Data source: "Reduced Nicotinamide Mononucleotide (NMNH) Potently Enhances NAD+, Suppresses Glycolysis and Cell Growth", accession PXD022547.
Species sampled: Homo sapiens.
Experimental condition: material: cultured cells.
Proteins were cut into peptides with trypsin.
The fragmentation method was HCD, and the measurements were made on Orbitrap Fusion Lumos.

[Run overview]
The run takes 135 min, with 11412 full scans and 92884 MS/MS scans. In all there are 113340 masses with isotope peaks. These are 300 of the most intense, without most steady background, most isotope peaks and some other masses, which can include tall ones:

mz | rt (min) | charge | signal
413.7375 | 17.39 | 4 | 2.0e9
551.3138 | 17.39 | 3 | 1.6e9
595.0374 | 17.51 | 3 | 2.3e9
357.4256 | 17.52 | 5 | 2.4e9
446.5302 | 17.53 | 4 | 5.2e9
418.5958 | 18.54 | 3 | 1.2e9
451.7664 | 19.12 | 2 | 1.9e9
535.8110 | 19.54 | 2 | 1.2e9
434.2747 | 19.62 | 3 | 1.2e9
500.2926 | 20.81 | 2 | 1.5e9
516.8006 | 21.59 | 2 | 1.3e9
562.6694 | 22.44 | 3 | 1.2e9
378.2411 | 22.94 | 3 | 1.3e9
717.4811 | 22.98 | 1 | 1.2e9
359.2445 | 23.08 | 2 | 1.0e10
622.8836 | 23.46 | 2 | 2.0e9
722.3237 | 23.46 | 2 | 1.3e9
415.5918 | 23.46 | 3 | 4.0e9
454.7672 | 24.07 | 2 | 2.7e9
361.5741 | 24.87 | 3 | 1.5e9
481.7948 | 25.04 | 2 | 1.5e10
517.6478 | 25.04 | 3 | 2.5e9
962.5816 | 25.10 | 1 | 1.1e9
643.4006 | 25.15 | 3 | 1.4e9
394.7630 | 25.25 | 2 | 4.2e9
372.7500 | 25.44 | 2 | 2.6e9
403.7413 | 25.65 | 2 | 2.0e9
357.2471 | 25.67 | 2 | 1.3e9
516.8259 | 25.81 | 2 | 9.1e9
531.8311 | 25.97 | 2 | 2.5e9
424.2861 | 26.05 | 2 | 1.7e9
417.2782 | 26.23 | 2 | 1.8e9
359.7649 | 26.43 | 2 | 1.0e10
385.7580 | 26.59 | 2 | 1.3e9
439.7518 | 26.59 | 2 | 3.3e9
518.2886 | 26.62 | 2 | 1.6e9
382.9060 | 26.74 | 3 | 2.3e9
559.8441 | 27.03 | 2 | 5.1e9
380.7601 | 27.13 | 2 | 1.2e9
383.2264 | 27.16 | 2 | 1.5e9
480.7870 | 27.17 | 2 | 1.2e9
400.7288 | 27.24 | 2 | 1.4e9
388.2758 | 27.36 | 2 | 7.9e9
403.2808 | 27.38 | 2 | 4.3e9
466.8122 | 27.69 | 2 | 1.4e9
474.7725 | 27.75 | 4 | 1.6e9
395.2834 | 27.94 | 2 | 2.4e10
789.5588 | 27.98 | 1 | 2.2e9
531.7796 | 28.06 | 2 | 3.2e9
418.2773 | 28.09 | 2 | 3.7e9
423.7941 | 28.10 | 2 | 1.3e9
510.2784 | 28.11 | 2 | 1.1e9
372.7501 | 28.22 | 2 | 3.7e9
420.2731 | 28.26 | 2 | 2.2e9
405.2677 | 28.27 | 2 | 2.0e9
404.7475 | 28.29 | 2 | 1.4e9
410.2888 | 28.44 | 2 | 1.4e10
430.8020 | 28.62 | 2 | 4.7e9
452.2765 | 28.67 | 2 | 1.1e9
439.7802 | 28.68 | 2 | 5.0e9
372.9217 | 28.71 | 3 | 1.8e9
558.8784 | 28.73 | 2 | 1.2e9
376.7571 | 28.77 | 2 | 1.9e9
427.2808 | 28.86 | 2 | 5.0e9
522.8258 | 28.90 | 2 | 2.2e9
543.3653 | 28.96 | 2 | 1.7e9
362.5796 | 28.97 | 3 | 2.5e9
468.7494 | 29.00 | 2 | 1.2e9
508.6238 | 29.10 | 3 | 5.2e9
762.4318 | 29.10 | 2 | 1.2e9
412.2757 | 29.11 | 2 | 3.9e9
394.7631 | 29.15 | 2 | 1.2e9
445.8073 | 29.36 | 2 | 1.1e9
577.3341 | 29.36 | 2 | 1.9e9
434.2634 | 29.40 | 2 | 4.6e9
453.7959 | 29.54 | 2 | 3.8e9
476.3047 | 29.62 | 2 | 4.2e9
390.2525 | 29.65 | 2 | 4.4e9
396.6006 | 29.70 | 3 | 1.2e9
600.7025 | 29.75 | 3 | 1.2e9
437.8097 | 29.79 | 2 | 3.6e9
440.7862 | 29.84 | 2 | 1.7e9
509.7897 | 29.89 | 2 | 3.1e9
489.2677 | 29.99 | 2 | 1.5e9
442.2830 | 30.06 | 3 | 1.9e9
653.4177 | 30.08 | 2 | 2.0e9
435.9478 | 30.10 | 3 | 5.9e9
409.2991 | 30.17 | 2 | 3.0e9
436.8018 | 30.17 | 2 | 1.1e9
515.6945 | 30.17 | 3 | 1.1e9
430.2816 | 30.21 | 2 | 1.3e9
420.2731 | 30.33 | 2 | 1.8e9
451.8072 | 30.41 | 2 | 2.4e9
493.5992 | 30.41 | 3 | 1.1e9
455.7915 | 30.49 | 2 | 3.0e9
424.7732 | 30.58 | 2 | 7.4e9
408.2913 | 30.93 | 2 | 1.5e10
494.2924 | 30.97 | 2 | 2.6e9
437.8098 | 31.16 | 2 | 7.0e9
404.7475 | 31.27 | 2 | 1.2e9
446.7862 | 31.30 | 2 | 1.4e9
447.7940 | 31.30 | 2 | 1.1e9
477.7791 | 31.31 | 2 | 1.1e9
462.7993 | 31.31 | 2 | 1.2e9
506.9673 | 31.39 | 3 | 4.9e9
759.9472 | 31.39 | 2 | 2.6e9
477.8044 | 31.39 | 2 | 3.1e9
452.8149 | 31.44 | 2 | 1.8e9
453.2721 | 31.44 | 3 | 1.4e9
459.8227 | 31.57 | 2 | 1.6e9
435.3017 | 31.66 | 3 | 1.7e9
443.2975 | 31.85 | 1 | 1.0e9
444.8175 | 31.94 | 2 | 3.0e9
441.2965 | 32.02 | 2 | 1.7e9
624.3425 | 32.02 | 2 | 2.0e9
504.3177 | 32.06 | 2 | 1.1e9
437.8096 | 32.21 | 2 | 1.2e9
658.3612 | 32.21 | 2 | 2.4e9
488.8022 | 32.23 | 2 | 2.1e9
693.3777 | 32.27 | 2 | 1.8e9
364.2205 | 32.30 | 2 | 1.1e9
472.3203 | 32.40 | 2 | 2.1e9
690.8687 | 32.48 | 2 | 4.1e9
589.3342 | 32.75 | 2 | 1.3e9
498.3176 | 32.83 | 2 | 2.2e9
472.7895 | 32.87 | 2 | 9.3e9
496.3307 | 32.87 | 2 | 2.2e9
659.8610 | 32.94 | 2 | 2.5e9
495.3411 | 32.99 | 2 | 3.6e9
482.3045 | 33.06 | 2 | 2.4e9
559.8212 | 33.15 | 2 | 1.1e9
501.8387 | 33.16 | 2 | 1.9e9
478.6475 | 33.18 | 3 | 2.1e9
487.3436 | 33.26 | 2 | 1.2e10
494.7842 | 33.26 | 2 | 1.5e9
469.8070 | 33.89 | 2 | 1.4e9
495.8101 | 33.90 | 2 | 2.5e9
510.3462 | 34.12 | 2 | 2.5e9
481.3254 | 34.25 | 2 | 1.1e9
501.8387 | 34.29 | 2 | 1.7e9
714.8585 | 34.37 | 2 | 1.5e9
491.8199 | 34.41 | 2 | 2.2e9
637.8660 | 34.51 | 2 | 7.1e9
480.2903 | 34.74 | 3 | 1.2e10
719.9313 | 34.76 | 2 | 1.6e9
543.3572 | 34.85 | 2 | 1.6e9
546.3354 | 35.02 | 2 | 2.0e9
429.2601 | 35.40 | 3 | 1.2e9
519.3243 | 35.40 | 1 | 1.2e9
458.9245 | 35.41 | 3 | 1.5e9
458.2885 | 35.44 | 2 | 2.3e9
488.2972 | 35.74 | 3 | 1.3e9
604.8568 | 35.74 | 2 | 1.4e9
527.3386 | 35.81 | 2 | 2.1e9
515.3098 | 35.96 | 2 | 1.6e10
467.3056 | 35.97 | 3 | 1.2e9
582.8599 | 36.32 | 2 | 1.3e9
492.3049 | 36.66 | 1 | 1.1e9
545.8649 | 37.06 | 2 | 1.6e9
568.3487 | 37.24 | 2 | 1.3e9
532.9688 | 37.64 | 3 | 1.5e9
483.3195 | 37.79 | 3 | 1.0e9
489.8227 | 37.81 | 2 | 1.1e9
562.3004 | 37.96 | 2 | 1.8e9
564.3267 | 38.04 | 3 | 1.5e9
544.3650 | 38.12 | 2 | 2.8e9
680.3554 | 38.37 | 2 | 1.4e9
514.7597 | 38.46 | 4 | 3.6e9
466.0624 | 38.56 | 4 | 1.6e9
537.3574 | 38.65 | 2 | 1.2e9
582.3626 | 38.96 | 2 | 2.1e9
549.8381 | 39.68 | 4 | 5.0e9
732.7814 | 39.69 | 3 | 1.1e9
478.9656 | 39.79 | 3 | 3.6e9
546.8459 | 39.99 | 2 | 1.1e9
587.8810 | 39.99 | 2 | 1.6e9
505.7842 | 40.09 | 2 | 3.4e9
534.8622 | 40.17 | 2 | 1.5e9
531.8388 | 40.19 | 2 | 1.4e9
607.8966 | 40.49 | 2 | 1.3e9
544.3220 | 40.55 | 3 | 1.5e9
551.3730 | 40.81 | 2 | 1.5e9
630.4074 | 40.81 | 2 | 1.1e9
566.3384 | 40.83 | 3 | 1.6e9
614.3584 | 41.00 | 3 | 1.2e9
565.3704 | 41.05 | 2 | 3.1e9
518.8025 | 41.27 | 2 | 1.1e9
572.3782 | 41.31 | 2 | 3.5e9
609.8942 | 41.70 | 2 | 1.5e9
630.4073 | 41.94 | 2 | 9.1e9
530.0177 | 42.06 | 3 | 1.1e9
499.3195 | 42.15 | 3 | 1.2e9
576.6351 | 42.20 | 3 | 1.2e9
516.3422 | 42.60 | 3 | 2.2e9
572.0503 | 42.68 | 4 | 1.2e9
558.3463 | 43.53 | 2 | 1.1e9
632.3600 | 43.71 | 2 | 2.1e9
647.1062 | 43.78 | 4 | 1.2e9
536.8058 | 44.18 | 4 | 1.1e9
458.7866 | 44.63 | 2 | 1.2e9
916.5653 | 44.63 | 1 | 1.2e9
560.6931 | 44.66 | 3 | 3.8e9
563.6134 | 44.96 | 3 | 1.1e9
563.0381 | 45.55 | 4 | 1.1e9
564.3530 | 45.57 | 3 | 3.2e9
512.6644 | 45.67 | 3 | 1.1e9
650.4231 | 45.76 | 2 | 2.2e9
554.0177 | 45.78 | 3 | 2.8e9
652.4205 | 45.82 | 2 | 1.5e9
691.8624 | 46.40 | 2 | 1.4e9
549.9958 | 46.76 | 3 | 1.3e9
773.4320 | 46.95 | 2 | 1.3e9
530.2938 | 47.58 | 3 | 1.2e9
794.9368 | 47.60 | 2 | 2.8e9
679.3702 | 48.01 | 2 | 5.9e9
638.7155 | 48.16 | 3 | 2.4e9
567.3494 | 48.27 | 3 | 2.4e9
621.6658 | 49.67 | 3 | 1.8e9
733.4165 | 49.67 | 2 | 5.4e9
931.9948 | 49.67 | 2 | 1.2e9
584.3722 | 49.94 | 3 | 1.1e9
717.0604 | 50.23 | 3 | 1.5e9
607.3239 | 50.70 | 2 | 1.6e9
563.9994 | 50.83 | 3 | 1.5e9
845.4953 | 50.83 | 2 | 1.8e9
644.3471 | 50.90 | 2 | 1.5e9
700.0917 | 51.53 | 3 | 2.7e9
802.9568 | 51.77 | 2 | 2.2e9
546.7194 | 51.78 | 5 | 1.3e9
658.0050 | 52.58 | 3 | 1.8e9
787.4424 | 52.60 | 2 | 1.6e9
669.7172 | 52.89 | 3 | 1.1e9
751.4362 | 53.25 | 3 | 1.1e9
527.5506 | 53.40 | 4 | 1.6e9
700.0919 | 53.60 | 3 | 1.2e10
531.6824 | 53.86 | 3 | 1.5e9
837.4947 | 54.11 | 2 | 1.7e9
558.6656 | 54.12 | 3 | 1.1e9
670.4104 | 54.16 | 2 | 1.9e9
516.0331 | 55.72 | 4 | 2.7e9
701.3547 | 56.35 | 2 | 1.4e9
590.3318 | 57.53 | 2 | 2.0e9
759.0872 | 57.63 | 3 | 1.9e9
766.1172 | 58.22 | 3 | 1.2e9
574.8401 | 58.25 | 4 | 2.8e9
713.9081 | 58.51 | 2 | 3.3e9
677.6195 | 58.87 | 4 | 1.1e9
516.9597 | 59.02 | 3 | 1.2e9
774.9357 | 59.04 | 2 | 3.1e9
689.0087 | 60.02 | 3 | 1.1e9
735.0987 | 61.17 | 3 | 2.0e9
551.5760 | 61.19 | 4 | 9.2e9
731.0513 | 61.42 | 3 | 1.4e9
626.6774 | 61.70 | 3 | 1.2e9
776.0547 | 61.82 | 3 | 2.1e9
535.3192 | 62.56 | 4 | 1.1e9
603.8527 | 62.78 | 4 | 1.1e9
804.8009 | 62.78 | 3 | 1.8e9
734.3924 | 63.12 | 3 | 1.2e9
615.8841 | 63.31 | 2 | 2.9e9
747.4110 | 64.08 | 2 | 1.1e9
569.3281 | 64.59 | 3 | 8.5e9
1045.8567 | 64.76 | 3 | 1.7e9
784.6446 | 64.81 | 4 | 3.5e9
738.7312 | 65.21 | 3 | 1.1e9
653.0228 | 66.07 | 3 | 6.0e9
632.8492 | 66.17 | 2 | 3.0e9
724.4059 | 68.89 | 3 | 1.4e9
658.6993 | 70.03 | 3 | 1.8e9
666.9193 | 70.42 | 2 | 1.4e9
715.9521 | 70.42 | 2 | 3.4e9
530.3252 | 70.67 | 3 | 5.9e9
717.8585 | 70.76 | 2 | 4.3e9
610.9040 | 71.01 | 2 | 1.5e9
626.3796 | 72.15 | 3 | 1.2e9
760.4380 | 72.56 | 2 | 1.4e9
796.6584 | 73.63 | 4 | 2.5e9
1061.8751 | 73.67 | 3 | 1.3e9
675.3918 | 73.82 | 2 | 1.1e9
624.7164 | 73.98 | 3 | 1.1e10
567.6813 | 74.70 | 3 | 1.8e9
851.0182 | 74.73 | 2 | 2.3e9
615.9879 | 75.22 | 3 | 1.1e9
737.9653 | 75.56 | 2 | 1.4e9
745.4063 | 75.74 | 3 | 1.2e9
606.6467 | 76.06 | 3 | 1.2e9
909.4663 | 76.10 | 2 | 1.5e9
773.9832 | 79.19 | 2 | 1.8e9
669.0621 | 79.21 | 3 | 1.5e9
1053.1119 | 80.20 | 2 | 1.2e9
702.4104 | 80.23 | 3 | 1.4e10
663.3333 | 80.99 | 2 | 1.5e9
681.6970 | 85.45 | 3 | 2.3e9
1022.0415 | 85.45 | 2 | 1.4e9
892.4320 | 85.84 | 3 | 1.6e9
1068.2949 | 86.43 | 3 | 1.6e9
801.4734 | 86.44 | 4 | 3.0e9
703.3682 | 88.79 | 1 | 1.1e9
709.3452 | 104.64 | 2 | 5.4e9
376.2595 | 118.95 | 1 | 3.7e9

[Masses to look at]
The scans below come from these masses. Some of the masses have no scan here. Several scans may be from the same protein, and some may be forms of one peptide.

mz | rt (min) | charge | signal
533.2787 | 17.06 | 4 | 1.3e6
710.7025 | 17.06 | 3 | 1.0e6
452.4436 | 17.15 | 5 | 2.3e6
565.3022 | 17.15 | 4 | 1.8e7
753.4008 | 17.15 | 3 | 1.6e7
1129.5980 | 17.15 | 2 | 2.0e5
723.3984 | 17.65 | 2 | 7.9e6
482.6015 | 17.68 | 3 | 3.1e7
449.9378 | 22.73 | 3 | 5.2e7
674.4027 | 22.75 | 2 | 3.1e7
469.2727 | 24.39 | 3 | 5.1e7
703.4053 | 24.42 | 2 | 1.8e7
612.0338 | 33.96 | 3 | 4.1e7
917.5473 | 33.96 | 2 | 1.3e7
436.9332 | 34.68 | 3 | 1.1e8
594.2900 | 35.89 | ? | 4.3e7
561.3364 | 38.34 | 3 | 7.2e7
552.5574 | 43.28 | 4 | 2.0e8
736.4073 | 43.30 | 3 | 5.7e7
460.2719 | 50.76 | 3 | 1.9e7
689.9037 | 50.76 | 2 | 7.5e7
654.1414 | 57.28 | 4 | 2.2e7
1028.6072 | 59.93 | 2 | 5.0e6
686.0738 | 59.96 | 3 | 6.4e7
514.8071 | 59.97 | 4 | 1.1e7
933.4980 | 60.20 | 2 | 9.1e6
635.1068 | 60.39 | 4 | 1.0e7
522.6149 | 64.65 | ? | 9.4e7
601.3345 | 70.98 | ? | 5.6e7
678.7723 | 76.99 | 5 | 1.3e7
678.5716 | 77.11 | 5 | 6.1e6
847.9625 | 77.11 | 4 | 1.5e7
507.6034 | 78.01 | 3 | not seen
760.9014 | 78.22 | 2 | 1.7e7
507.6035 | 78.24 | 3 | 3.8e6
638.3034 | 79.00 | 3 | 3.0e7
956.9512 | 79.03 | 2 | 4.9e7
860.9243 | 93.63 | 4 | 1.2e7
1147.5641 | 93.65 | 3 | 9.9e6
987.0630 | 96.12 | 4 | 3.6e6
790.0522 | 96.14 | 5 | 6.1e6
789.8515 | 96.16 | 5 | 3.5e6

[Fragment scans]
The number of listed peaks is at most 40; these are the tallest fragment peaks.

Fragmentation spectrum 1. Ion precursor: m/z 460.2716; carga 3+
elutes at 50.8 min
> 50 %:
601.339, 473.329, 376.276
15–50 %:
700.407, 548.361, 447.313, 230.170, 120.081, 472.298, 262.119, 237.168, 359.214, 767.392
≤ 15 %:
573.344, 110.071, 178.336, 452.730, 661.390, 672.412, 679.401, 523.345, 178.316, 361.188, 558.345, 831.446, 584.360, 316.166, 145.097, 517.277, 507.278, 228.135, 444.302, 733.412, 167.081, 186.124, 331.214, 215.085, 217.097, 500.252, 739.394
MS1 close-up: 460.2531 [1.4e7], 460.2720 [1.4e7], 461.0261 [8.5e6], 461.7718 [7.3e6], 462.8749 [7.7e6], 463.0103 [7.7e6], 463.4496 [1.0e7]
Assignments:
376.276	y1
447.313	y2
548.361	y3
679.401	y4
359.214	b1
472.298	b2
601.339	b3
700.407	b4
831.446	b5
661.390	y4-H2O
331.214	a1
444.302	a2
573.344	a3
672.412	a4
230.170	intact tag
Top candidate: [+229.1629]-ELEVMTAK[+229.1629]
How sure: almost certain, 99%

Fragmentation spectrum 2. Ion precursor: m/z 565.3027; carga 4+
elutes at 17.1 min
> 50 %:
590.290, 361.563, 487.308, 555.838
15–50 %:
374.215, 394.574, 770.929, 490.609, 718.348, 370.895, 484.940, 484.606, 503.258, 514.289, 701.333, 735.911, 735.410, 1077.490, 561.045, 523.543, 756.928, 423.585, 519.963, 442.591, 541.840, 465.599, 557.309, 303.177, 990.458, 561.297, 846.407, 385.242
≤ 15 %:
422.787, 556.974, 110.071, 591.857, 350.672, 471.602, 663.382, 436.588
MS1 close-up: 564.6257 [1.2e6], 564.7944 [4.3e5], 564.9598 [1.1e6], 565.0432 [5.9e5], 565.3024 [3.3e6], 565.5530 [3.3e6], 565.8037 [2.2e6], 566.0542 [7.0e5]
Assignments:
303.177	y3
374.215	y4
503.258	y5
590.290	y6
718.348	y7
846.407	y9
990.458	y11
1077.490	y12
487.308	b2
422.787	b3++
555.838	b5++
370.895	b5+++
394.574	b6+++
423.585	b7+++
663.382	b8++
442.591	b8+++
471.602	b9+++
735.410	b10++
490.609	b10+++
770.929	b11++
514.289	b11+++
556.974	b12+++
350.672	y7-H2O++
561.045	prec-NH3++++
110.071	H immonium
557.309	b12+++ isotope
561.297	prec-NH3++++ isotope
735.911	b10++ isotope
Top candidate: K[+229.1629]EK[+229.1629]EHASGSGAQSEAAGR
How sure: highly likely, 95%

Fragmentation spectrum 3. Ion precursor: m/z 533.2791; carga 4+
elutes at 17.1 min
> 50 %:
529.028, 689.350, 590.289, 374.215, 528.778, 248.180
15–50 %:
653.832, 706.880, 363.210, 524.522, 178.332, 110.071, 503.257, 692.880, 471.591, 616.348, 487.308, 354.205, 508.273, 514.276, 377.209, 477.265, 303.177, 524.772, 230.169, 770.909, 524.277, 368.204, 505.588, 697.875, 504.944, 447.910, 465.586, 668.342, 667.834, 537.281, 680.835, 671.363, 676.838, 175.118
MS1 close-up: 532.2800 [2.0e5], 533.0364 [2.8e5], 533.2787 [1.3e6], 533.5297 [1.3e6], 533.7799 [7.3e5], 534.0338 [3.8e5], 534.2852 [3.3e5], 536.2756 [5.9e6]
Relative to scan 2, this peptide measures about 128.09 Da lighter. Shared peaks include that scan's y3, y4, y5 and y6. Moved by the same mass, divided by the ion's charge: scan 2's b10++ to 671.363 (b9++ here), b10+++ to 447.910 (b9+++ here), b11++ to 706.880 (b10++ here), b11+++ to 471.591 (b10+++ here), b12+++ to 514.276 (b11+++ here).
Assignments:
175.118	y1
303.177	y3
374.215	y4
503.257	y5
590.289	y6
671.363	b9++
447.910	b9+++
706.880	b10++
471.591	b10+++
770.909	b11++
514.276	b11+++
697.875	b10-H2O++
528.778	prec-H2O++++
487.308	int(K[+229.1629]E)
110.071	H immonium
230.169	intact tag
529.028	prec-H2O++++ isotope
Top candidate: [+229.1629]-EK[+229.1629]EHASGSGAQSEAAGR
How sure: highly likely, 90%

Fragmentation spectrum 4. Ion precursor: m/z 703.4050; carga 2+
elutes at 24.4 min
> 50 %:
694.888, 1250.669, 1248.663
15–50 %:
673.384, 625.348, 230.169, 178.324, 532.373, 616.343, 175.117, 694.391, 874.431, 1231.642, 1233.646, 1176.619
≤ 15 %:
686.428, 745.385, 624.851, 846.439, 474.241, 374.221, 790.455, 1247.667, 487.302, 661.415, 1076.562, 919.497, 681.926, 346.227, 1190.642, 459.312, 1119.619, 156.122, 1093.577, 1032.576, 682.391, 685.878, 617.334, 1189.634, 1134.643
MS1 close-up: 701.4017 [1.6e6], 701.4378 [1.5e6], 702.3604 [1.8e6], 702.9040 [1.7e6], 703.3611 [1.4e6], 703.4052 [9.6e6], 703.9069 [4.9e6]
Assignments:
175.117	y1
532.373	y2
661.415	y3
790.455	y4
919.497	y5
1032.576	y6
1119.619	y7
374.221	b2
487.302	b3
616.343	b4
745.385	b5
874.431	b6
346.227	a2
459.312	a3
846.439	a6
694.391	prec-H2O++
694.888	prec-NH3++
230.169	intact tag
Top candidate: [+229.1629]-GSLEEEK[+229.1629]R
How sure: almost certain, 99%

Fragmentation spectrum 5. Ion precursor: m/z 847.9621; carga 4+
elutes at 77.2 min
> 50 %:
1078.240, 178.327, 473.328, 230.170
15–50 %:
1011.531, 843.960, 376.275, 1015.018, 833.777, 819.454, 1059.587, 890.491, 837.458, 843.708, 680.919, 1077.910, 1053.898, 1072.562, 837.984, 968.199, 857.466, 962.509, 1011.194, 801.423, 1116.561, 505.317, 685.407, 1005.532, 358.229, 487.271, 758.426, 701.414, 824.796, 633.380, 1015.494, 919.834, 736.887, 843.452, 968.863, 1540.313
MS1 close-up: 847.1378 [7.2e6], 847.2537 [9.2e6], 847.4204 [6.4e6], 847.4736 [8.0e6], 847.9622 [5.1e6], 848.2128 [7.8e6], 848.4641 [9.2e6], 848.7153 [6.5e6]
Assignments:
376.275	y1
505.317	y2
633.380	y3
819.454	y4
890.491	y5
680.919	y7++
837.984	y10++
758.426	y15+++
968.199	y21+++
1011.194	y22+++
358.229	b1
487.271	b2
701.414	b4
1116.561	b8
736.887	b11++
1015.018	b16++
833.777	b18+++
857.466	b19+++
843.452	prec-H2O++++
843.708	prec-NH3++++
230.170	intact tag
843.960	prec-NH3++++ isotope
1011.531	y22+++ isotope
Top candidate: [+229.1629]-QELTSQAERAEELGQELK[+229.1629]AWQEK[+229.1629]
How sure: almost certain, 99%

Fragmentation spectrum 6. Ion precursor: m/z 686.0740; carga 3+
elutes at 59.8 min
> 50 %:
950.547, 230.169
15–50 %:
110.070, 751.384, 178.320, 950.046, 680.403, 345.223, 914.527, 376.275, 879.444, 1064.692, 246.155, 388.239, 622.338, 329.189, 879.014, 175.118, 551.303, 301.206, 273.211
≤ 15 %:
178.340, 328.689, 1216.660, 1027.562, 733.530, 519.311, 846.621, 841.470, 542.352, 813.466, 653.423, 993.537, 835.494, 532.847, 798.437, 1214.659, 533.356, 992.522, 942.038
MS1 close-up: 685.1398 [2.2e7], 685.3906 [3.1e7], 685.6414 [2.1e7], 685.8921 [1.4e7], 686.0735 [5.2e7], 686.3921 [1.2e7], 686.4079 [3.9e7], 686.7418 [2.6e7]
Assignments:
376.275	y1
733.530	y2
846.621	y3
1064.692	y5
532.847	y5++
653.423	y7++
301.206	b1
388.239	b2
551.303	b3
622.338	b4
751.384	b5
879.444	b6
992.522	b7
273.211	a1
680.403	prec-NH3+++
230.169	intact tag
Top candidate: [+229.1629]-ASYAEQLSMLK[+229.1629]K[+229.1629]
How sure: almost certain, 99%

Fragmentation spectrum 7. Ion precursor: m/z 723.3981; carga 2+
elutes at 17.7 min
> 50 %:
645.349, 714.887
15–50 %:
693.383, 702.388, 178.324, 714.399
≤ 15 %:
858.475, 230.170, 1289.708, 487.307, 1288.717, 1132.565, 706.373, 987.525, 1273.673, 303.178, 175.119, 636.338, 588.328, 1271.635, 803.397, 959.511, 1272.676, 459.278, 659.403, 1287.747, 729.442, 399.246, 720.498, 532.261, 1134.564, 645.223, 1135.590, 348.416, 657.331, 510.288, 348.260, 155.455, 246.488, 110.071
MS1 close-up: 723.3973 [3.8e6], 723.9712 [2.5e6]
Assignments:
175.119	y1
303.178	y3
459.278	y4
487.307	b2
858.475	b5
987.525	b6
636.338	b9++
714.399	prec-H2O++
714.887	prec-NH3++
230.170	intact tag
Top candidate: K[+229.1629]ELEEERAGR
How sure: more likely than not, 75%
Runners-up: [+229.1629]-KELEEERAGR, less likely, 10%
Too few site-determining ions to place the modification firmly.

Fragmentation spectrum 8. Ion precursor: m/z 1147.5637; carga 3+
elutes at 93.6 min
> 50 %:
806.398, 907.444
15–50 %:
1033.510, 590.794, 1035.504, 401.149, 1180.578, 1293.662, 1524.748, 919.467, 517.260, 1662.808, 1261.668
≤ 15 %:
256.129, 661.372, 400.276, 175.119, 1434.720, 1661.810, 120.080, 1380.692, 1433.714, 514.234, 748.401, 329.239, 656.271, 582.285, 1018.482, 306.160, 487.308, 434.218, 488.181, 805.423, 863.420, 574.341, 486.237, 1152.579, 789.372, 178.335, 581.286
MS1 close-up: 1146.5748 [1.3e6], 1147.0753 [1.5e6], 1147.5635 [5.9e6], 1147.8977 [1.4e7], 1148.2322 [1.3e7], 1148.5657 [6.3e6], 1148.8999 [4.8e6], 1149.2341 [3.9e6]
Assignments:
175.119	y1
306.160	y2
434.218	y3
581.286	y4
806.398	y6
907.444	y7
1035.504	y8
1261.668	y10
1433.714	y12
1661.810	y14
329.239	b1
400.276	b2
487.308	b3
574.341	b4
661.372	b5
748.401	b6
805.423	b7
919.467	b8
1033.510	b9
1180.578	b10
1293.662	b11
1380.692	b12
1524.748	b14
789.372	y6-NH3
1018.482	y8-NH3
1152.579	a10
256.129	int(SPA)
401.149	int(PMGD)
514.234	int(PMGDI)
120.080	F immonium
1434.720	y12 isotope
1662.808	y14 isotope
Top candidate: [+229.1629]-VASSSSGNNFLSGSPASPMGDILQTPQFQMR
How sure: almost certain, 99%

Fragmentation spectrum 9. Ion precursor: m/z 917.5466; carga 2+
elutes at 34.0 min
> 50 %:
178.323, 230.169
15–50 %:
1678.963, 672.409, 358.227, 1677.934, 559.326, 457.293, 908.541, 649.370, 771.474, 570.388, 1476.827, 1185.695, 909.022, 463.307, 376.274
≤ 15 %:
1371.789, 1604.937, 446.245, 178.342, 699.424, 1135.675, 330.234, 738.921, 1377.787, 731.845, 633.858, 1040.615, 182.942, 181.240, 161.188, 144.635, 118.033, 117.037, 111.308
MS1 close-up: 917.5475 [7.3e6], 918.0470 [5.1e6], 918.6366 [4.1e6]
Assignments:
376.274	y1
463.307	y2
649.370	y4
1135.675	y6
1377.787	y8
358.227	b1
457.293	b2
570.388	b3
699.424	b4
1371.789	b8
559.326	y6-H2O++
330.234	a1
908.541	prec-H2O++
909.022	prec-NH3++
230.169	intact tag
Top candidate: [+229.1629]-QVLEK[+229.1629]EGESK[+229.1629]
How sure: almost certain, 99%

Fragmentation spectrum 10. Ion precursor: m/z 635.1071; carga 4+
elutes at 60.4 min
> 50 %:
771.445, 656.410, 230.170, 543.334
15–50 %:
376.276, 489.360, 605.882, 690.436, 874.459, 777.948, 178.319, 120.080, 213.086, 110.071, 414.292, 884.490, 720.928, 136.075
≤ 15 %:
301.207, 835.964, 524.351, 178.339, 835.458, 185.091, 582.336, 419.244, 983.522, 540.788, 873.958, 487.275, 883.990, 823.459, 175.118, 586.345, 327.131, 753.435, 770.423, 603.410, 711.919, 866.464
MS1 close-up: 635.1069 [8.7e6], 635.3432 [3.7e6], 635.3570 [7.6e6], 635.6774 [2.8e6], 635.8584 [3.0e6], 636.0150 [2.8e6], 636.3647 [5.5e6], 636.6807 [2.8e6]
Assignments:
376.276	y1
489.360	y2
690.436	y4
524.351	y5++
605.882	y6++
720.928	y8++
777.948	y9++
835.458	y10++
883.990	y11++
301.207	b1
414.292	b2
543.334	b3
771.445	b5
983.522	b7
711.919	y8-H2O++
753.435	b5-H2O
185.091	int(DP-CO)
213.086	int(DP)
327.131	int(PDN)
136.075	Y immonium
230.170	intact tag
835.964	y10++ isotope
884.490	y11++ isotope
Top candidate: [+229.1629]-ALELDPDNETYK[+229.1629]SNLK[+229.1629]
How sure: almost certain, 99%

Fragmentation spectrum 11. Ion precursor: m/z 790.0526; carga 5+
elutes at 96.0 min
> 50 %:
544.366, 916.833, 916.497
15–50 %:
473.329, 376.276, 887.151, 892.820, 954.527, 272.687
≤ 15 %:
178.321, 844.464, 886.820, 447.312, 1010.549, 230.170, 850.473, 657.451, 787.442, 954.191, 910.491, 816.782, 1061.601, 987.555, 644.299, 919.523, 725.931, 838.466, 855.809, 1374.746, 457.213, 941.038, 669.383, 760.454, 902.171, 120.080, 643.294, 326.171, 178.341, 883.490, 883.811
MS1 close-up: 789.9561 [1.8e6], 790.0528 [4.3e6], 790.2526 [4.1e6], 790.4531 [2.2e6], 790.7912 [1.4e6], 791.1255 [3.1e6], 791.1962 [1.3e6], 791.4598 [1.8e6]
Assignments:
376.276	y1
447.312	y2
544.366	y3
272.687	y3++
657.451	y4
669.383	b7++
725.931	b8++
1061.601	b14++
787.442	b16+++
892.820	b19+++
916.497	b20+++
954.191	b21+++
120.080	F immonium
230.170	intact tag
916.833	b20+++ isotope
954.527	b21+++ isotope
Top candidate: [+229.1629]-FFQK[+229.1629]EQALSTLQLEHTSTQALVSELLPAK[+229.1629] isolated at M+1
How sure: highly likely, 90%

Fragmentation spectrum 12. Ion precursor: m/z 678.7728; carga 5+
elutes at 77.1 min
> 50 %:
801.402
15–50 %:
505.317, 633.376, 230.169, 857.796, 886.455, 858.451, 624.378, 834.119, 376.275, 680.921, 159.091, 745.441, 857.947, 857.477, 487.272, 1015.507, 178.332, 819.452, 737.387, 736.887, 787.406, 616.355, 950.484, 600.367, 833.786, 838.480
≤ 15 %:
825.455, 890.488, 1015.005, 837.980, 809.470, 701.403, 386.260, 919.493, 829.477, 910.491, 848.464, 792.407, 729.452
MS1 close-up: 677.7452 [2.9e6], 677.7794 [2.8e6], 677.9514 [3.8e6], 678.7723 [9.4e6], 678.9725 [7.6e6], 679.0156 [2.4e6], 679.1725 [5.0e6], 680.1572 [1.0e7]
Assignments:
376.275	y1
505.317	y2
633.376	y3
819.452	y4
890.488	y5
624.378	y6++
680.921	y7++
745.441	y8++
809.470	y9++
837.980	y10++
487.272	b2
701.403	b4
736.887	b11++
801.402	b12++
857.947	b13++
886.455	b14++
950.484	b15++
1015.005	b16++
833.786	b18+++
919.493	b20+++
616.355	y3-NH3
159.091	W immonium
230.169	intact tag
737.387	b11++ isotope
834.119	b18+++ isotope
838.480	y10++ isotope
858.451	b13++ isotope
1015.507	b16++ isotope
Top candidate: [+229.1629]-QELTSQAERAEELGQELK[+229.1629]AWQEK[+229.1629] isolated at M+1
How sure: almost certain, 99%

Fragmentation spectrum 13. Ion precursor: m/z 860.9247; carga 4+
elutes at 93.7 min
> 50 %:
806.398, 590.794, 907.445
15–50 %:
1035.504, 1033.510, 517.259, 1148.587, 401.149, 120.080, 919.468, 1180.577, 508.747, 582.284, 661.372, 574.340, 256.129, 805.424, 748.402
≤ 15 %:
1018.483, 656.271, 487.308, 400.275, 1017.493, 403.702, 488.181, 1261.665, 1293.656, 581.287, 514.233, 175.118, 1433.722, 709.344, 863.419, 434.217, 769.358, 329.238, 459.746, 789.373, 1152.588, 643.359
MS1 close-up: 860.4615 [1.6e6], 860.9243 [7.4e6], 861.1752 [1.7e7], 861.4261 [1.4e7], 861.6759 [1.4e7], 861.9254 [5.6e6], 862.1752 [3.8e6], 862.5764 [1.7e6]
The same neutral mass as scan 8, at another charge and at about the same time. Shared peaks include scan 8's y1, y3, y4, y6, y7, y8, y10 and y12.
Assignments:
175.118	y1
434.217	y3
581.287	y4
709.344	y5
806.398	y6
403.702	y6++
907.445	y7
1035.504	y8
1148.587	y9
1261.665	y10
1433.722	y12
329.238	b1
400.275	b2
487.308	b3
574.340	b4
661.372	b5
748.402	b6
805.424	b7
919.468	b8
1033.510	b9
1180.577	b10
1293.656	b11
789.373	y6-NH3
1017.493	y8-H2O
1018.483	y8-NH3
643.359	b5-H2O
1152.588	a10
256.129	int(SPA)
401.149	int(PMGD)
514.233	int(PMGDI)
120.080	F immonium
Top candidate: [+229.1629]-VASSSSGNNFLSGSPASPMGDILQTPQFQMR
How sure: almost certain, 99%

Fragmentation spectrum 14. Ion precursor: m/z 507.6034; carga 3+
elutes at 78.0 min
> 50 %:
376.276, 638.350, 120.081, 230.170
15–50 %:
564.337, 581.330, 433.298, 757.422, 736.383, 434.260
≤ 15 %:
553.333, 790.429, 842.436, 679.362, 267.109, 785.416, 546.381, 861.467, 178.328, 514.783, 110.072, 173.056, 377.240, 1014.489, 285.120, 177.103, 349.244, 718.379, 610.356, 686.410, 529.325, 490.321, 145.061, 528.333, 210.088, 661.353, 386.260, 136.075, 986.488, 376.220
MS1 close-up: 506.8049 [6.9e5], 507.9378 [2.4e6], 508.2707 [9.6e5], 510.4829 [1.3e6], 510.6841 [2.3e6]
Assignments:
376.276	y1
564.337	y3
679.362	y4
736.383	y5
377.240	b1
434.260	b2
581.330	b3
638.350	b4
785.416	b5
842.436	b6
1014.489	b8
661.353	y4-H2O
349.244	a1
553.333	a3
610.356	a4
757.422	a5
986.488	a8
145.061	int(GN[+0.9840]-CO)
173.056	int(GN[+0.9840])
120.081	F immonium
230.170	intact tag
Top candidate: [+229.1629]-FGFGFGN[+0.9840]GMK[+229.1629]
How sure: almost certain, 99%

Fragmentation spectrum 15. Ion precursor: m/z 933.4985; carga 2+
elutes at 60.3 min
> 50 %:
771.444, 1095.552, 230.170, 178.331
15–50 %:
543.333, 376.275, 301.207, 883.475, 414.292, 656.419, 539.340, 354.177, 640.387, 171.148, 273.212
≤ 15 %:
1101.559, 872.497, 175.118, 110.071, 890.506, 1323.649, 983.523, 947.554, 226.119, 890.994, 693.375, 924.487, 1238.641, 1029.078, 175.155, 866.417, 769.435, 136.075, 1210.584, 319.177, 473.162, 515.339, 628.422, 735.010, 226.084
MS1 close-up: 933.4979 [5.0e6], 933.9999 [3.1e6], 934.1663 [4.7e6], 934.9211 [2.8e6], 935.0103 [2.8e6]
Relative to scan 10, this peptide measures about 671.42 Da lighter. The peaks in common include scan 10's b1, b2, b3, b5, b7 and y1.
Assignments:
376.275	y1
539.340	y2
640.387	y3
769.435	y4
883.475	y5
1095.552	y7
1210.584	y8
301.207	b1
414.292	b2
543.333	b3
656.419	b4
771.444	b5
983.523	b7
273.212	a1
515.339	a3
628.422	a4
924.487	prec-H2O++
136.075	Y immonium
230.170	intact tag
Top candidate: [+229.1629]-ALELDPDNETYK[+229.1629]
How sure: almost certain, 99%

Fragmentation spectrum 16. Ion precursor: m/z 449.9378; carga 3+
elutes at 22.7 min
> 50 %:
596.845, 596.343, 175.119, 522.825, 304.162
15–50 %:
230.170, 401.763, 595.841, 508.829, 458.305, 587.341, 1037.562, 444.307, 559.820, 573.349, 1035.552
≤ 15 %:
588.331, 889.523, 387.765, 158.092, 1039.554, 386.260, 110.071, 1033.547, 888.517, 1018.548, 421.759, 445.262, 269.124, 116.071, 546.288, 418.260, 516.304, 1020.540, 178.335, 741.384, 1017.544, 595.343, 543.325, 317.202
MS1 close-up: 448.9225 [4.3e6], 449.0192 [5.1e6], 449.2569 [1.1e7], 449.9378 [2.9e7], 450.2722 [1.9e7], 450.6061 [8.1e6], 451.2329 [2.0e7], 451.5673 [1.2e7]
Assignments:
175.119	y1
304.162	y2
546.288	y4
516.304	y6++
317.202	b1
445.262	b2
401.763	b3++
458.305	b4++
522.825	b5++
587.341	b6++
158.092	y1-NH3
230.170	intact tag
Top candidate: [+229.1629]-SQK[+229.1629]LEER
How sure: almost certain, 99%

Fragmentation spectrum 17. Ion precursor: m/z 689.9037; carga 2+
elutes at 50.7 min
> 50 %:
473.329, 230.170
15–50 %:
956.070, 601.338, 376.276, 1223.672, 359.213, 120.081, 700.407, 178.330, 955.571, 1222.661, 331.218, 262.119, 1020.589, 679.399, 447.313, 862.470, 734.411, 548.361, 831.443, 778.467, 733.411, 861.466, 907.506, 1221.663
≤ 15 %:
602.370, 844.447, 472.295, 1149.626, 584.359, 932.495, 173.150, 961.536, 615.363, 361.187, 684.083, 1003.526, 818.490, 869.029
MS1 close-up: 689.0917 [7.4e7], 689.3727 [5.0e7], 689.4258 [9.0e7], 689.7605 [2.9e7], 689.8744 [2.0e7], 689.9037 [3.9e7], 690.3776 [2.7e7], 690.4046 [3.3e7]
The same neutral mass as scan 1, at another charge and at about the same time. Shared peaks include scan 1's b2, b3, b4, b5, y1, y2, y3 and y4.
Assignments:
376.276	y1
447.313	y2
548.361	y3
679.399	y4
778.467	y5
907.506	y6
1020.589	y7
359.213	b1
472.295	b2
601.338	b3
700.407	b4
831.443	b5
932.495	b6
1003.526	b7
331.218	a1
230.170	intact tag
Top candidate: [+229.1629]-ELEVMTAK[+229.1629]
How sure: almost certain, 99%

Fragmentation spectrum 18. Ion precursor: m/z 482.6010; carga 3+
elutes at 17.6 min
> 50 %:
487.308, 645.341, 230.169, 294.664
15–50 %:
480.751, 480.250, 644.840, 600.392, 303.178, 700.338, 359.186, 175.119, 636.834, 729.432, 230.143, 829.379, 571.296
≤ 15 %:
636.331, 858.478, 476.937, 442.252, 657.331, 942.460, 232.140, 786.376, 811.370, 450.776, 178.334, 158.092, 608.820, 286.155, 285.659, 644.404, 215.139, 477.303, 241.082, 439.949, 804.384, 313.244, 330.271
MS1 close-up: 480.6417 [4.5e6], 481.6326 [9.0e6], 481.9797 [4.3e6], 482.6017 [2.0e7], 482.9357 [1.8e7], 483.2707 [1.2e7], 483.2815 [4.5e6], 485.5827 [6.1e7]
Assignments:
175.119	y1
232.140	y2
303.178	y3
230.143	y4++
294.664	y5++
359.186	y6++
480.250	y8++
487.308	b2
600.392	b3
729.432	b4
858.478	b5
158.092	y1-NH3
442.252	y4-NH3
571.296	y5-NH3
285.659	y5-H2O++
700.338	y6-NH3
829.379	y7-NH3
942.460	y8-NH3
330.271	a1
230.169	intact tag
480.751	y8++ isotope
Top candidate: [+229.1629]-KELEEERAGR
How sure: about even, 60%
Runners-up: K[+229.1629]ELEEERAGR, about even, 40%
Too few site-determining ions to place the modification firmly.

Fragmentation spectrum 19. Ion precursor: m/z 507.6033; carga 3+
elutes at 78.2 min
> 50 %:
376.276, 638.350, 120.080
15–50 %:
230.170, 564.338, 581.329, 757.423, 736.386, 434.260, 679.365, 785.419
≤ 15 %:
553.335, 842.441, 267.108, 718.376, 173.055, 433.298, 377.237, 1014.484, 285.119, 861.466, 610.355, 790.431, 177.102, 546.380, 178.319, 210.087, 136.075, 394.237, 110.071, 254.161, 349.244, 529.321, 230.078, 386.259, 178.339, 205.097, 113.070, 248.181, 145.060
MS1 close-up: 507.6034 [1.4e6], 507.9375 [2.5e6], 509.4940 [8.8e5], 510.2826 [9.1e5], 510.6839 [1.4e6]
Same precursor as scan 14 and at about the same time. Recurring here: that scan's b4, b5, b6, b8, y1, y3, y4 and y5.
Assignments:
376.276	y1
254.161	y2++
564.338	y3
679.365	y4
736.386	y5
377.237	b1
434.260	b2
581.329	b3
638.350	b4
785.419	b5
842.441	b6
1014.484	b8
349.244	a1
553.335	a3
610.355	a4
757.423	a5
145.060	int(GN[+0.9840]-CO)
173.055	int(GN[+0.9840])
177.102	int(GF-CO)
205.097	int(GF)
230.078	int(GN[+0.9840]G)
120.080	F immonium
230.170	intact tag
Top candidate: [+229.1629]-FGFGFGN[+0.9840]GMK[+229.1629]
How sure: almost certain, 99%

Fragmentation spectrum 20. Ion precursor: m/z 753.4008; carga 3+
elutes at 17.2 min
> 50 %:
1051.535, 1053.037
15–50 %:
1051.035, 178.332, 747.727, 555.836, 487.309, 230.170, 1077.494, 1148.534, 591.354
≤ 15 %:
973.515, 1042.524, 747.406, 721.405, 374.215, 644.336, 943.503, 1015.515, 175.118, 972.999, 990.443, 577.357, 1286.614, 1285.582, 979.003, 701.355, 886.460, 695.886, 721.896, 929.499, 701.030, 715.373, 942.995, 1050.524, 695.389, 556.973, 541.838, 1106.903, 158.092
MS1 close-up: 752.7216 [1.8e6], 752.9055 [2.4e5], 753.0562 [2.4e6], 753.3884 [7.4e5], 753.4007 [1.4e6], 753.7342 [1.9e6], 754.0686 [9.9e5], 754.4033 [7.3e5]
The same neutral mass as scan 2, at another charge and at about the same time. A modification may sit on another residue here, which would move the fragments between the two sites. The peaks in common include scan 2's b2, b5++, y4, y11 and y12.
Assignments:
175.118	y1
374.215	y4
990.443	y11
1077.494	y12
1148.534	y13
1285.582	y14
886.460	y16++
487.309	b2
555.836	b5++
591.354	b6++
942.995	b14++
1042.524	b17++
158.092	y1-NH3
747.406	prec-H2O+++
747.727	prec-NH3+++
230.170	intact tag
943.503	b14++ isotope
Top candidate: [+229.1629]-KEK[+229.1629]EHASGSGAQSEAAGR
How sure: more likely than not, 70%
Runners-up: K[+229.1629]EK[+229.1629]EHASGSGAQSEAAGR, less likely, 15%
Too few site-determining ions to place the modification firmly.

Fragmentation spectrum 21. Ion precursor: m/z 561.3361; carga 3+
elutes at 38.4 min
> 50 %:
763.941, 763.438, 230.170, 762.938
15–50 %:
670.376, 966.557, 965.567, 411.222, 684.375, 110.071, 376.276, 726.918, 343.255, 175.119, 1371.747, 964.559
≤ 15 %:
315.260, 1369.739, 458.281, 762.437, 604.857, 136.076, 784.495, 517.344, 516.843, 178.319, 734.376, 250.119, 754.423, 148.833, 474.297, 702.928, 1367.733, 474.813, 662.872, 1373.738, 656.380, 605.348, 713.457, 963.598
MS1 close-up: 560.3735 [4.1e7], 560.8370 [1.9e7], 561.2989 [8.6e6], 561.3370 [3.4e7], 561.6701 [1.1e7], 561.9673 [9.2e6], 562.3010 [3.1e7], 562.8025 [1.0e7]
Assignments:
376.276	y1
474.813	y4++
604.857	y6++
670.376	y7++
343.255	b1
474.297	b2
734.376	b4
315.260	a1
230.170	intact tag
Top candidate: [+229.1629]-LMMEQSK[+229.1629]K[+229.1629]
How sure: highly likely, 90%

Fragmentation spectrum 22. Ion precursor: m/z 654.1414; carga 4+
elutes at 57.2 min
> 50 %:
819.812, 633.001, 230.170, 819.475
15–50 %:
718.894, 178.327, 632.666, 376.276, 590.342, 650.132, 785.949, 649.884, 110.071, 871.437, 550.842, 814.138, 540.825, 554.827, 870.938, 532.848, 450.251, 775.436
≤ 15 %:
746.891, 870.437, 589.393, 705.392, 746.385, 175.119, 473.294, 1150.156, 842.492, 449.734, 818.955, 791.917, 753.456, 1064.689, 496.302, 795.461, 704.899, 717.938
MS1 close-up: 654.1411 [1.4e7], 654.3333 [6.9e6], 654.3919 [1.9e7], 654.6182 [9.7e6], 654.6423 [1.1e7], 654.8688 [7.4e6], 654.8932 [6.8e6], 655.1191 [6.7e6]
Relative to scan 6, this peptide measures about 557.34 Da heavier. Recurring here: that scan's y1, y5 and y5++.
Assignments:
376.276	y1
1064.689	y5
532.848	y5++
589.393	y6++
717.938	y8++
753.456	y9++
473.294	b5++
554.827	b6++
590.342	b7++
718.894	b9++
775.436	b10++
818.955	b11++
649.884	prec-NH3++++
230.170	intact tag
650.132	prec-NH3++++ isotope
Top candidate: [+229.1629]-AEK[+229.1629]ASYAEQLSMLK[+229.1629]K[+229.1629]
How sure: almost certain, 99%

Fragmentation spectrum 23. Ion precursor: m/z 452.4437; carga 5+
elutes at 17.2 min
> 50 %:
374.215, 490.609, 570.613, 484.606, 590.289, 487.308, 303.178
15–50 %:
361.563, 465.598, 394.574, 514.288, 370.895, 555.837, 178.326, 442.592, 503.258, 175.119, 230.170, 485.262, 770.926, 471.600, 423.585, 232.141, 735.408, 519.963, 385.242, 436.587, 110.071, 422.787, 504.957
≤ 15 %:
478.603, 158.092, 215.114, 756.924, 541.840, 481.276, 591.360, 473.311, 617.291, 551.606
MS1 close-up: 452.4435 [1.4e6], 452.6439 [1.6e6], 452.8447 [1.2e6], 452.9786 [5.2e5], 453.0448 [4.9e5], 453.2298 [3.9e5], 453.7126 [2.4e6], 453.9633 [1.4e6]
Same neutral mass as scan 2, in a different charge state and at about the same time. Recurring here: that scan's b10++, b10+++, b11++, b11+++, y3, y4, y5 and y6.
Assignments:
175.119	y1
232.141	y2
303.178	y3
374.215	y4
503.258	y5
590.289	y6
487.308	b2
422.787	b3++
555.837	b5++
370.895	b5+++
591.360	b6++
394.574	b6+++
423.585	b7+++
442.592	b8+++
471.600	b9+++
735.408	b10++
490.609	b10+++
770.926	b11++
514.288	b11+++
158.092	y1-NH3
215.114	y2-NH3
110.071	H immonium
230.170	intact tag
Top candidate: K[+229.1629]EK[+229.1629]EHASGSGAQSEAAGR
How sure: more likely than not, 70%
Runners-up: [+229.1629]-KEK[+229.1629]EHASGSGAQSEAAGR, less likely, 30%
Too few site-determining ions to place the modification firmly.

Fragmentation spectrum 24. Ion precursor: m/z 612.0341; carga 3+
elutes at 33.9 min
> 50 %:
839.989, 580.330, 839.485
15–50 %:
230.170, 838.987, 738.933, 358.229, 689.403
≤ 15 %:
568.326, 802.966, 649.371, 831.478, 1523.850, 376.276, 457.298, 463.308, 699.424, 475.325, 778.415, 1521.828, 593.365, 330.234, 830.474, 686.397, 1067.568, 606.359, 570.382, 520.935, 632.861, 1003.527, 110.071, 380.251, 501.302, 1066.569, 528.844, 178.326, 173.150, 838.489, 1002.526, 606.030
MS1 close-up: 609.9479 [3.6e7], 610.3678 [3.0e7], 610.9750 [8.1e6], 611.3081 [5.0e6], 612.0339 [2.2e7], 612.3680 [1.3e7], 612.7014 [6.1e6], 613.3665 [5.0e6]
The same neutral mass as scan 9, at another charge and at about the same time. Shared peaks include that scan's b1, b2, b3, b4, y1, y2 and y4.
Assignments:
376.276	y1
463.308	y2
649.371	y4
778.415	y5
632.861	y7++
689.403	y8++
738.933	y9++
358.229	b1
457.298	b2
570.382	b3
699.424	b4
528.844	b5++
593.365	b6++
686.397	b8++
330.234	a1
606.030	prec-H2O+++
606.359	prec-NH3+++
230.170	intact tag
Top candidate: [+229.1629]-QVLEK[+229.1629]EGESK[+229.1629]
How sure: almost certain, 99%

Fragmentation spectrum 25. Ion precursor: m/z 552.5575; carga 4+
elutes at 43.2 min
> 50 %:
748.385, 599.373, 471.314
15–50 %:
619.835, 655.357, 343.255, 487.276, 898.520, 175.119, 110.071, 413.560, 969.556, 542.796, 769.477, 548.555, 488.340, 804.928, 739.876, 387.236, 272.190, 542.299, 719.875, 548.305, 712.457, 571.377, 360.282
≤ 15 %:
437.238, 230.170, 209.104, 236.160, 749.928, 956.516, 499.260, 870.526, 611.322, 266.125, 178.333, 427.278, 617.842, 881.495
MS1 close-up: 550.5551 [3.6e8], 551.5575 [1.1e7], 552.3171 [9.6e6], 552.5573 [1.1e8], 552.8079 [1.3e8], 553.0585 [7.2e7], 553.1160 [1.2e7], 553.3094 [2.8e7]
Assignments:
175.119	y1
272.190	y4++
387.236	y6++
487.276	y8++
619.835	y10++
413.560	y10+++
655.357	y11++
437.238	y11+++
719.875	y12++
748.385	y13++
499.260	y13+++
804.928	y14++
343.255	b1
471.314	b2
599.373	b3
712.457	b4
769.477	b5
898.520	b6
969.556	b7
617.842	b9++
427.278	y3-NH3
956.516	y8-NH3
542.299	y9-H2O++
542.796	y9-NH3++
611.322	y10-NH3++
739.876	y13-NH3++
881.495	b6-NH3
571.377	a3
870.526	a6
548.305	prec-NH3++++
209.104	int(AH)
266.125	int(HQ)
110.071	H immonium
230.170	intact tag
548.555	prec-NH3++++ isotope
Top candidate: [+229.1629]-LQQLGEAHQAETEVLRR
How sure: almost certain, 99%

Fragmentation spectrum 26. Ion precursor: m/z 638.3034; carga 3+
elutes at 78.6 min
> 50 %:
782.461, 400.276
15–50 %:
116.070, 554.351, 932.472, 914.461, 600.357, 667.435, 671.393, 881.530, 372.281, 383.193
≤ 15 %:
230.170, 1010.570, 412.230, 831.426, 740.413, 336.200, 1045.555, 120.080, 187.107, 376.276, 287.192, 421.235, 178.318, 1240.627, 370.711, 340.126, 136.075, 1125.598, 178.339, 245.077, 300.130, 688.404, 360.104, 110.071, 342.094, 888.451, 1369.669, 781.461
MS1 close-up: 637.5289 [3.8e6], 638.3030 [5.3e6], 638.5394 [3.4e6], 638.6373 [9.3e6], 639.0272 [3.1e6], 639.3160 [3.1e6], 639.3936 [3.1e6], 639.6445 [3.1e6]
Assignments:
116.070	y1
187.107	y2
287.192	b1
400.276	b2
554.351	b4
667.435	b5
782.461	b6
881.530	b7
1010.570	b8
1125.598	b9
1240.627	b10
1369.669	b11
372.281	a2
245.077	int(ED)
342.094	int(EDD-H2O)
360.104	int(EDD)
383.193	int(PGLD)
230.170	intact tag
Top candidate: [+229.1629]-GIPGLDVEDDEEGGGGAP
How sure: almost certain, 99%

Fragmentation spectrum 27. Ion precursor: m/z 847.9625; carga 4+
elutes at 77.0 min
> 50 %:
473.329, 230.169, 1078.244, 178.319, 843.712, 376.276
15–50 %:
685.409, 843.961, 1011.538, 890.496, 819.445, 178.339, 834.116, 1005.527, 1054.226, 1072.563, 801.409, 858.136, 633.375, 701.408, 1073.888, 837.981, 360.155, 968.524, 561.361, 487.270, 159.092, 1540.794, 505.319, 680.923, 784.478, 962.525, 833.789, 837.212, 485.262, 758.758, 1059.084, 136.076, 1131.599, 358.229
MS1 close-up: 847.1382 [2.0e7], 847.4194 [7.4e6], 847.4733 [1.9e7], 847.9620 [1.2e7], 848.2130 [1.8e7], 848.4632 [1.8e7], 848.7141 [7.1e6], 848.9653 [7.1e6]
Same precursor as scan 5 and at about the same time. The peaks in common include scan 5's b18+++, y1, y2, y3, y4, y5, y7++ and y10++.
Assignments:
376.276	y1
505.319	y2
633.375	y3
819.445	y4
890.496	y5
680.923	y7++
837.981	y10++
1059.084	y14++
358.229	b1
487.270	b2
701.408	b4
801.409	b12++
833.789	b18+++
843.712	prec-NH3++++
159.092	W immonium
230.169	intact tag
843.961	prec-NH3++++ isotope
Top candidate: [+229.1629]-QELTSQAERAEELGQELK[+229.1629]AWQEK[+229.1629]
How sure: almost certain, 99%

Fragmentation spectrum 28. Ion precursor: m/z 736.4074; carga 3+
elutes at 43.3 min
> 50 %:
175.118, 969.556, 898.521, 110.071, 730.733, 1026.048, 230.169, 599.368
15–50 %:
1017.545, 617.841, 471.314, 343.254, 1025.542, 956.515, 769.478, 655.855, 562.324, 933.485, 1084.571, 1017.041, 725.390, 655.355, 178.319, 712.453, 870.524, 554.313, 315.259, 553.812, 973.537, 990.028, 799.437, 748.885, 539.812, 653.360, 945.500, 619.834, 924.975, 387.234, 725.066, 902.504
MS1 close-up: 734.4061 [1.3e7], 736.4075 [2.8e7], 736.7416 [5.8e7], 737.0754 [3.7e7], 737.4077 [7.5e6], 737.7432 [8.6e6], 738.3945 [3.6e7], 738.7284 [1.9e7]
The same neutral mass as scan 25, in a different charge state and at about the same time. Recurring here: scan 25's b5, b6, b7, b9++, y1, y6++, y10++ and y11++.
Assignments:
175.118	y1
387.234	y6++
902.504	y7
973.537	y8
619.834	y10++
655.355	y11++
343.254	b1
471.314	b2
599.368	b3
712.453	b4
769.478	b5
898.521	b6
969.556	b7
553.812	b8++
617.841	b9++
653.360	b10++
956.515	y8-NH3
1084.571	y9-NH3
315.259	a1
870.524	a6
730.733	prec-NH3+++
110.071	H immonium
230.169	intact tag
554.313	b8++ isotope
655.855	y11++ isotope
Top candidate: [+229.1629]-LQQLGEAHQAETEVLRR
How sure: almost certain, 99%

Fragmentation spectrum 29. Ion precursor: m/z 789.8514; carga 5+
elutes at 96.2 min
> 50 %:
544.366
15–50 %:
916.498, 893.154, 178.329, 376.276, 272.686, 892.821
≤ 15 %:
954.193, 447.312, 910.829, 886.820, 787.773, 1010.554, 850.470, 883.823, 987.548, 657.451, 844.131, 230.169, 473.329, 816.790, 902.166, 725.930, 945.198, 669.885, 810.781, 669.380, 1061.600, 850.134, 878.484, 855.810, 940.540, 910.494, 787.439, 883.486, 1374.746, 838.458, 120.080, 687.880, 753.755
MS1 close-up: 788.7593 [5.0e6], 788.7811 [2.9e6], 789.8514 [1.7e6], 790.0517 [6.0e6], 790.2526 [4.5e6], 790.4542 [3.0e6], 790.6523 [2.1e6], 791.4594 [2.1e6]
Assignments:
376.276	y1
447.312	y2
544.366	y3
272.686	y3++
657.451	y4
669.380	b7++
725.930	b8++
940.540	b12++
1061.600	b14++
753.755	b15+++
787.439	b16+++
850.134	b18+++
892.821	b19+++
916.498	b20+++
954.193	b21+++
120.080	F immonium
230.169	intact tag
669.885	b7++ isotope
787.773	b16+++ isotope
850.470	b18+++ isotope
893.154	b19+++ isotope
Top candidate: [+229.1629]-FFQK[+229.1629]EQALSTLQLEHTSTQALVSELLPAK[+229.1629]
How sure: almost certain, 99%

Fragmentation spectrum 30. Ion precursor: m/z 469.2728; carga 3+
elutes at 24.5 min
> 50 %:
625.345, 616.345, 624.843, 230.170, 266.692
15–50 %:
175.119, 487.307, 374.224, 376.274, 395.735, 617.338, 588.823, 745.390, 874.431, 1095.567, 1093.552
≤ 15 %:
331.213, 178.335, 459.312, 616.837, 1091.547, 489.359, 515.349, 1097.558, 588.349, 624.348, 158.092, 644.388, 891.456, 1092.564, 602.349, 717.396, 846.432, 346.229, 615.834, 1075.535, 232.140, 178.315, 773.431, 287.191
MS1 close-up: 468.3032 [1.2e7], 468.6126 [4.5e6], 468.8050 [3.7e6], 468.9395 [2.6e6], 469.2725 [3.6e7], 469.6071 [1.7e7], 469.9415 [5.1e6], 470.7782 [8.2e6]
The same neutral mass as scan 4, in a different charge state and at about the same time. Shared peaks include scan 4's b2, b3, b4, b5, b6 and y1.
Assignments:
175.119	y1
266.692	y2++
331.213	y3++
395.735	y4++
287.191	b1
374.224	b2
487.307	b3
616.345	b4
745.390	b5
874.431	b6
158.092	y1-NH3
515.349	y2-NH3
644.388	y3-NH3
773.431	y4-NH3
346.229	a2
459.312	a3
717.396	a5
230.170	intact tag
Top candidate: [+229.1629]-GSLEEEK[+229.1629]R
How sure: almost certain, 99%

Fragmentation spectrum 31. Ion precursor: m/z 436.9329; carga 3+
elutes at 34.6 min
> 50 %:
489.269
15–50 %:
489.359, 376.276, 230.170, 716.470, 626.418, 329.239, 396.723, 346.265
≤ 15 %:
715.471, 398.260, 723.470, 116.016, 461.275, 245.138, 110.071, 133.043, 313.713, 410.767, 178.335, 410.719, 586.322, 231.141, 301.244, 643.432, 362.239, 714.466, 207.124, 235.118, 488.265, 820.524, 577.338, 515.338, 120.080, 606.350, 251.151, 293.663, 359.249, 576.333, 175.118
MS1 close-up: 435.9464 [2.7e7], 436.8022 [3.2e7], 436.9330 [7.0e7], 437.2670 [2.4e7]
Assignments:
376.276	y1
489.359	y2
626.418	y3
313.713	y3++
723.470	y4
362.239	y4++
820.524	y5
410.767	y5++
329.239	b1
489.269	b2
586.322	b3
410.719	b5++
359.249	y1-NH3
301.244	a1
461.275	a2
207.124	int(PH-CO)
235.118	int(PH)
251.151	int(HL)
110.071	H immonium
133.043	C(cam) immonium
230.170	intact tag
Top candidate: [+229.1629]-VC[+57.0215]PPHLK[+229.1629]
How sure: almost certain, 99%

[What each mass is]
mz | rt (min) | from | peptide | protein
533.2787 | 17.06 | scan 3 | [+229.1629]-EK[+229.1629]EHASGSGAQSEAAGR | NUMA1
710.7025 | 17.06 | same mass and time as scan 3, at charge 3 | [+229.1629]-EK[+229.1629]EHASGSGAQSEAAGR | NUMA1
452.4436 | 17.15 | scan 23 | K[+229.1629]EK[+229.1629]EHASGSGAQSEAAGR (site uncertain) | NUMA1
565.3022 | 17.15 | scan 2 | K[+229.1629]EK[+229.1629]EHASGSGAQSEAAGR | NUMA1
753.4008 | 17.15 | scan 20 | [+229.1629]-KEK[+229.1629]EHASGSGAQSEAAGR (site uncertain) | NUMA1
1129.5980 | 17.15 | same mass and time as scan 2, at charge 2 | K[+229.1629]EK[+229.1629]EHASGSGAQSEAAGR | NUMA1
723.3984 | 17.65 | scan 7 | K[+229.1629]ELEEERAGR (site uncertain) | NUMA1
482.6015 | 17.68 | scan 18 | [+229.1629]-KELEEERAGR (site uncertain) | NUMA1
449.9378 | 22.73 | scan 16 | [+229.1629]-SQK[+229.1629]LEER | NUMA1
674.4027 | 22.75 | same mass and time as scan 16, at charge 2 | [+229.1629]-SQK[+229.1629]LEER | NUMA1
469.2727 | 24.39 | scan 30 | [+229.1629]-GSLEEEK[+229.1629]R | NUMA1
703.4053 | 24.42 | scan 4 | [+229.1629]-GSLEEEK[+229.1629]R | NUMA1
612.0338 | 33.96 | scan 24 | [+229.1629]-QVLEK[+229.1629]EGESK[+229.1629] | NUMA1
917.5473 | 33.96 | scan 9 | [+229.1629]-QVLEK[+229.1629]EGESK[+229.1629] | NUMA1
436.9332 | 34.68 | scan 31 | [+229.1629]-VC[+57.0215]PPHLK[+229.1629] | NUMA1
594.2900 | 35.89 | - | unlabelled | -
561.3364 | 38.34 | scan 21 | [+229.1629]-LMMEQSK[+229.1629]K[+229.1629] | AKAP8L
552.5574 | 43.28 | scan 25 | [+229.1629]-LQQLGEAHQAETEVLRR | NUMA1
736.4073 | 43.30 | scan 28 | [+229.1629]-LQQLGEAHQAETEVLRR | NUMA1
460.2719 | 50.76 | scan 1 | [+229.1629]-ELEVMTAK[+229.1629] | NUMA1
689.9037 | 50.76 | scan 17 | [+229.1629]-ELEVMTAK[+229.1629] | NUMA1
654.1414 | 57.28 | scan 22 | [+229.1629]-AEK[+229.1629]ASYAEQLSMLK[+229.1629]K[+229.1629] | NUMA1
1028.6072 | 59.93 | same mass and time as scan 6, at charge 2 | [+229.1629]-ASYAEQLSMLK[+229.1629]K[+229.1629] | NUMA1
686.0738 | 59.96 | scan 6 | [+229.1629]-ASYAEQLSMLK[+229.1629]K[+229.1629] | NUMA1
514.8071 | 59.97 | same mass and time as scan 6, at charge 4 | [+229.1629]-ASYAEQLSMLK[+229.1629]K[+229.1629] | NUMA1
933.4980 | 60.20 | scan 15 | [+229.1629]-ALELDPDNETYK[+229.1629] | SGTA
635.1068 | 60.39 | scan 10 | [+229.1629]-ALELDPDNETYK[+229.1629]SNLK[+229.1629] | SGTA
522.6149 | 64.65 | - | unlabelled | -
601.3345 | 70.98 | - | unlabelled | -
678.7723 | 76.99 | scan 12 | [+229.1629]-QELTSQAERAEELGQELK[+229.1629]AWQEK[+229.1629] isolated at M+1 | NUMA1
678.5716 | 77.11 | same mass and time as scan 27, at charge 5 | [+229.1629]-QELTSQAERAEELGQELK[+229.1629]AWQEK[+229.1629] | NUMA1
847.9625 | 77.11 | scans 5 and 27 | [+229.1629]-QELTSQAERAEELGQELK[+229.1629]AWQEK[+229.1629] | NUMA1
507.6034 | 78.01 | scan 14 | [+229.1629]-FGFGFGN[+0.9840]GMK[+229.1629] | AKAP8L
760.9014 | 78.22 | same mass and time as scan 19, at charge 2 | [+229.1629]-FGFGFGN[+0.9840]GMK[+229.1629] | AKAP8L
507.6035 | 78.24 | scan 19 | [+229.1629]-FGFGFGN[+0.9840]GMK[+229.1629] | AKAP8L
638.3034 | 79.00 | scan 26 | [+229.1629]-GIPGLDVEDDEEGGGGAP | AKAP8L
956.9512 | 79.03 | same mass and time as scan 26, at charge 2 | [+229.1629]-GIPGLDVEDDEEGGGGAP | AKAP8L
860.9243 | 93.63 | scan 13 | [+229.1629]-VASSSSGNNFLSGSPASPMGDILQTPQFQMR | NUMA1
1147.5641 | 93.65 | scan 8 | [+229.1629]-VASSSSGNNFLSGSPASPMGDILQTPQFQMR | NUMA1
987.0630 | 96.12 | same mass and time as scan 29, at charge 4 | [+229.1629]-FFQK[+229.1629]EQALSTLQLEHTSTQALVSELLPAK[+229.1629] | NUMA1
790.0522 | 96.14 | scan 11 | [+229.1629]-FFQK[+229.1629]EQALSTLQLEHTSTQALVSELLPAK[+229.1629] isolated at M+1 | NUMA1
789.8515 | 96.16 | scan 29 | [+229.1629]-FFQK[+229.1629]EQALSTLQLEHTSTQALVSELLPAK[+229.1629] | NUMA1

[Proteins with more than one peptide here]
- Scans 1, 2, 3, 4, 5, 6, 7, 8, 9, 11, 12, 13, 16, 17, 18, 20, 22, 23, 24, 25, 27, 28, 29, 30 and 31: 14 peptides of Nuclear mitotic apparatus protein 1 (NUMA1, Q14980). These scans cover residues 187-217, 716-723, 755-764, 771-787, 1097-1114, 1240-1249, 1262-1268, 1313-1364, 1428-1442, 1504-1511 and 1929-1935 of its 2115 residues.
- Scans 10 and 15: 2 peptides of Small glutamine-rich tetratricopeptide repeat-containing protein alpha (SGTA, O43765). These scans cover residues 185-200 of its 313 residues.
- Scans 14, 19, 21 and 26: 3 peptides of A-kinase anchor protein 8-like (AKAP8L, Q9ULX6). These scans cover residues 248-257, 513-520 and 629-646 of its 646 residues.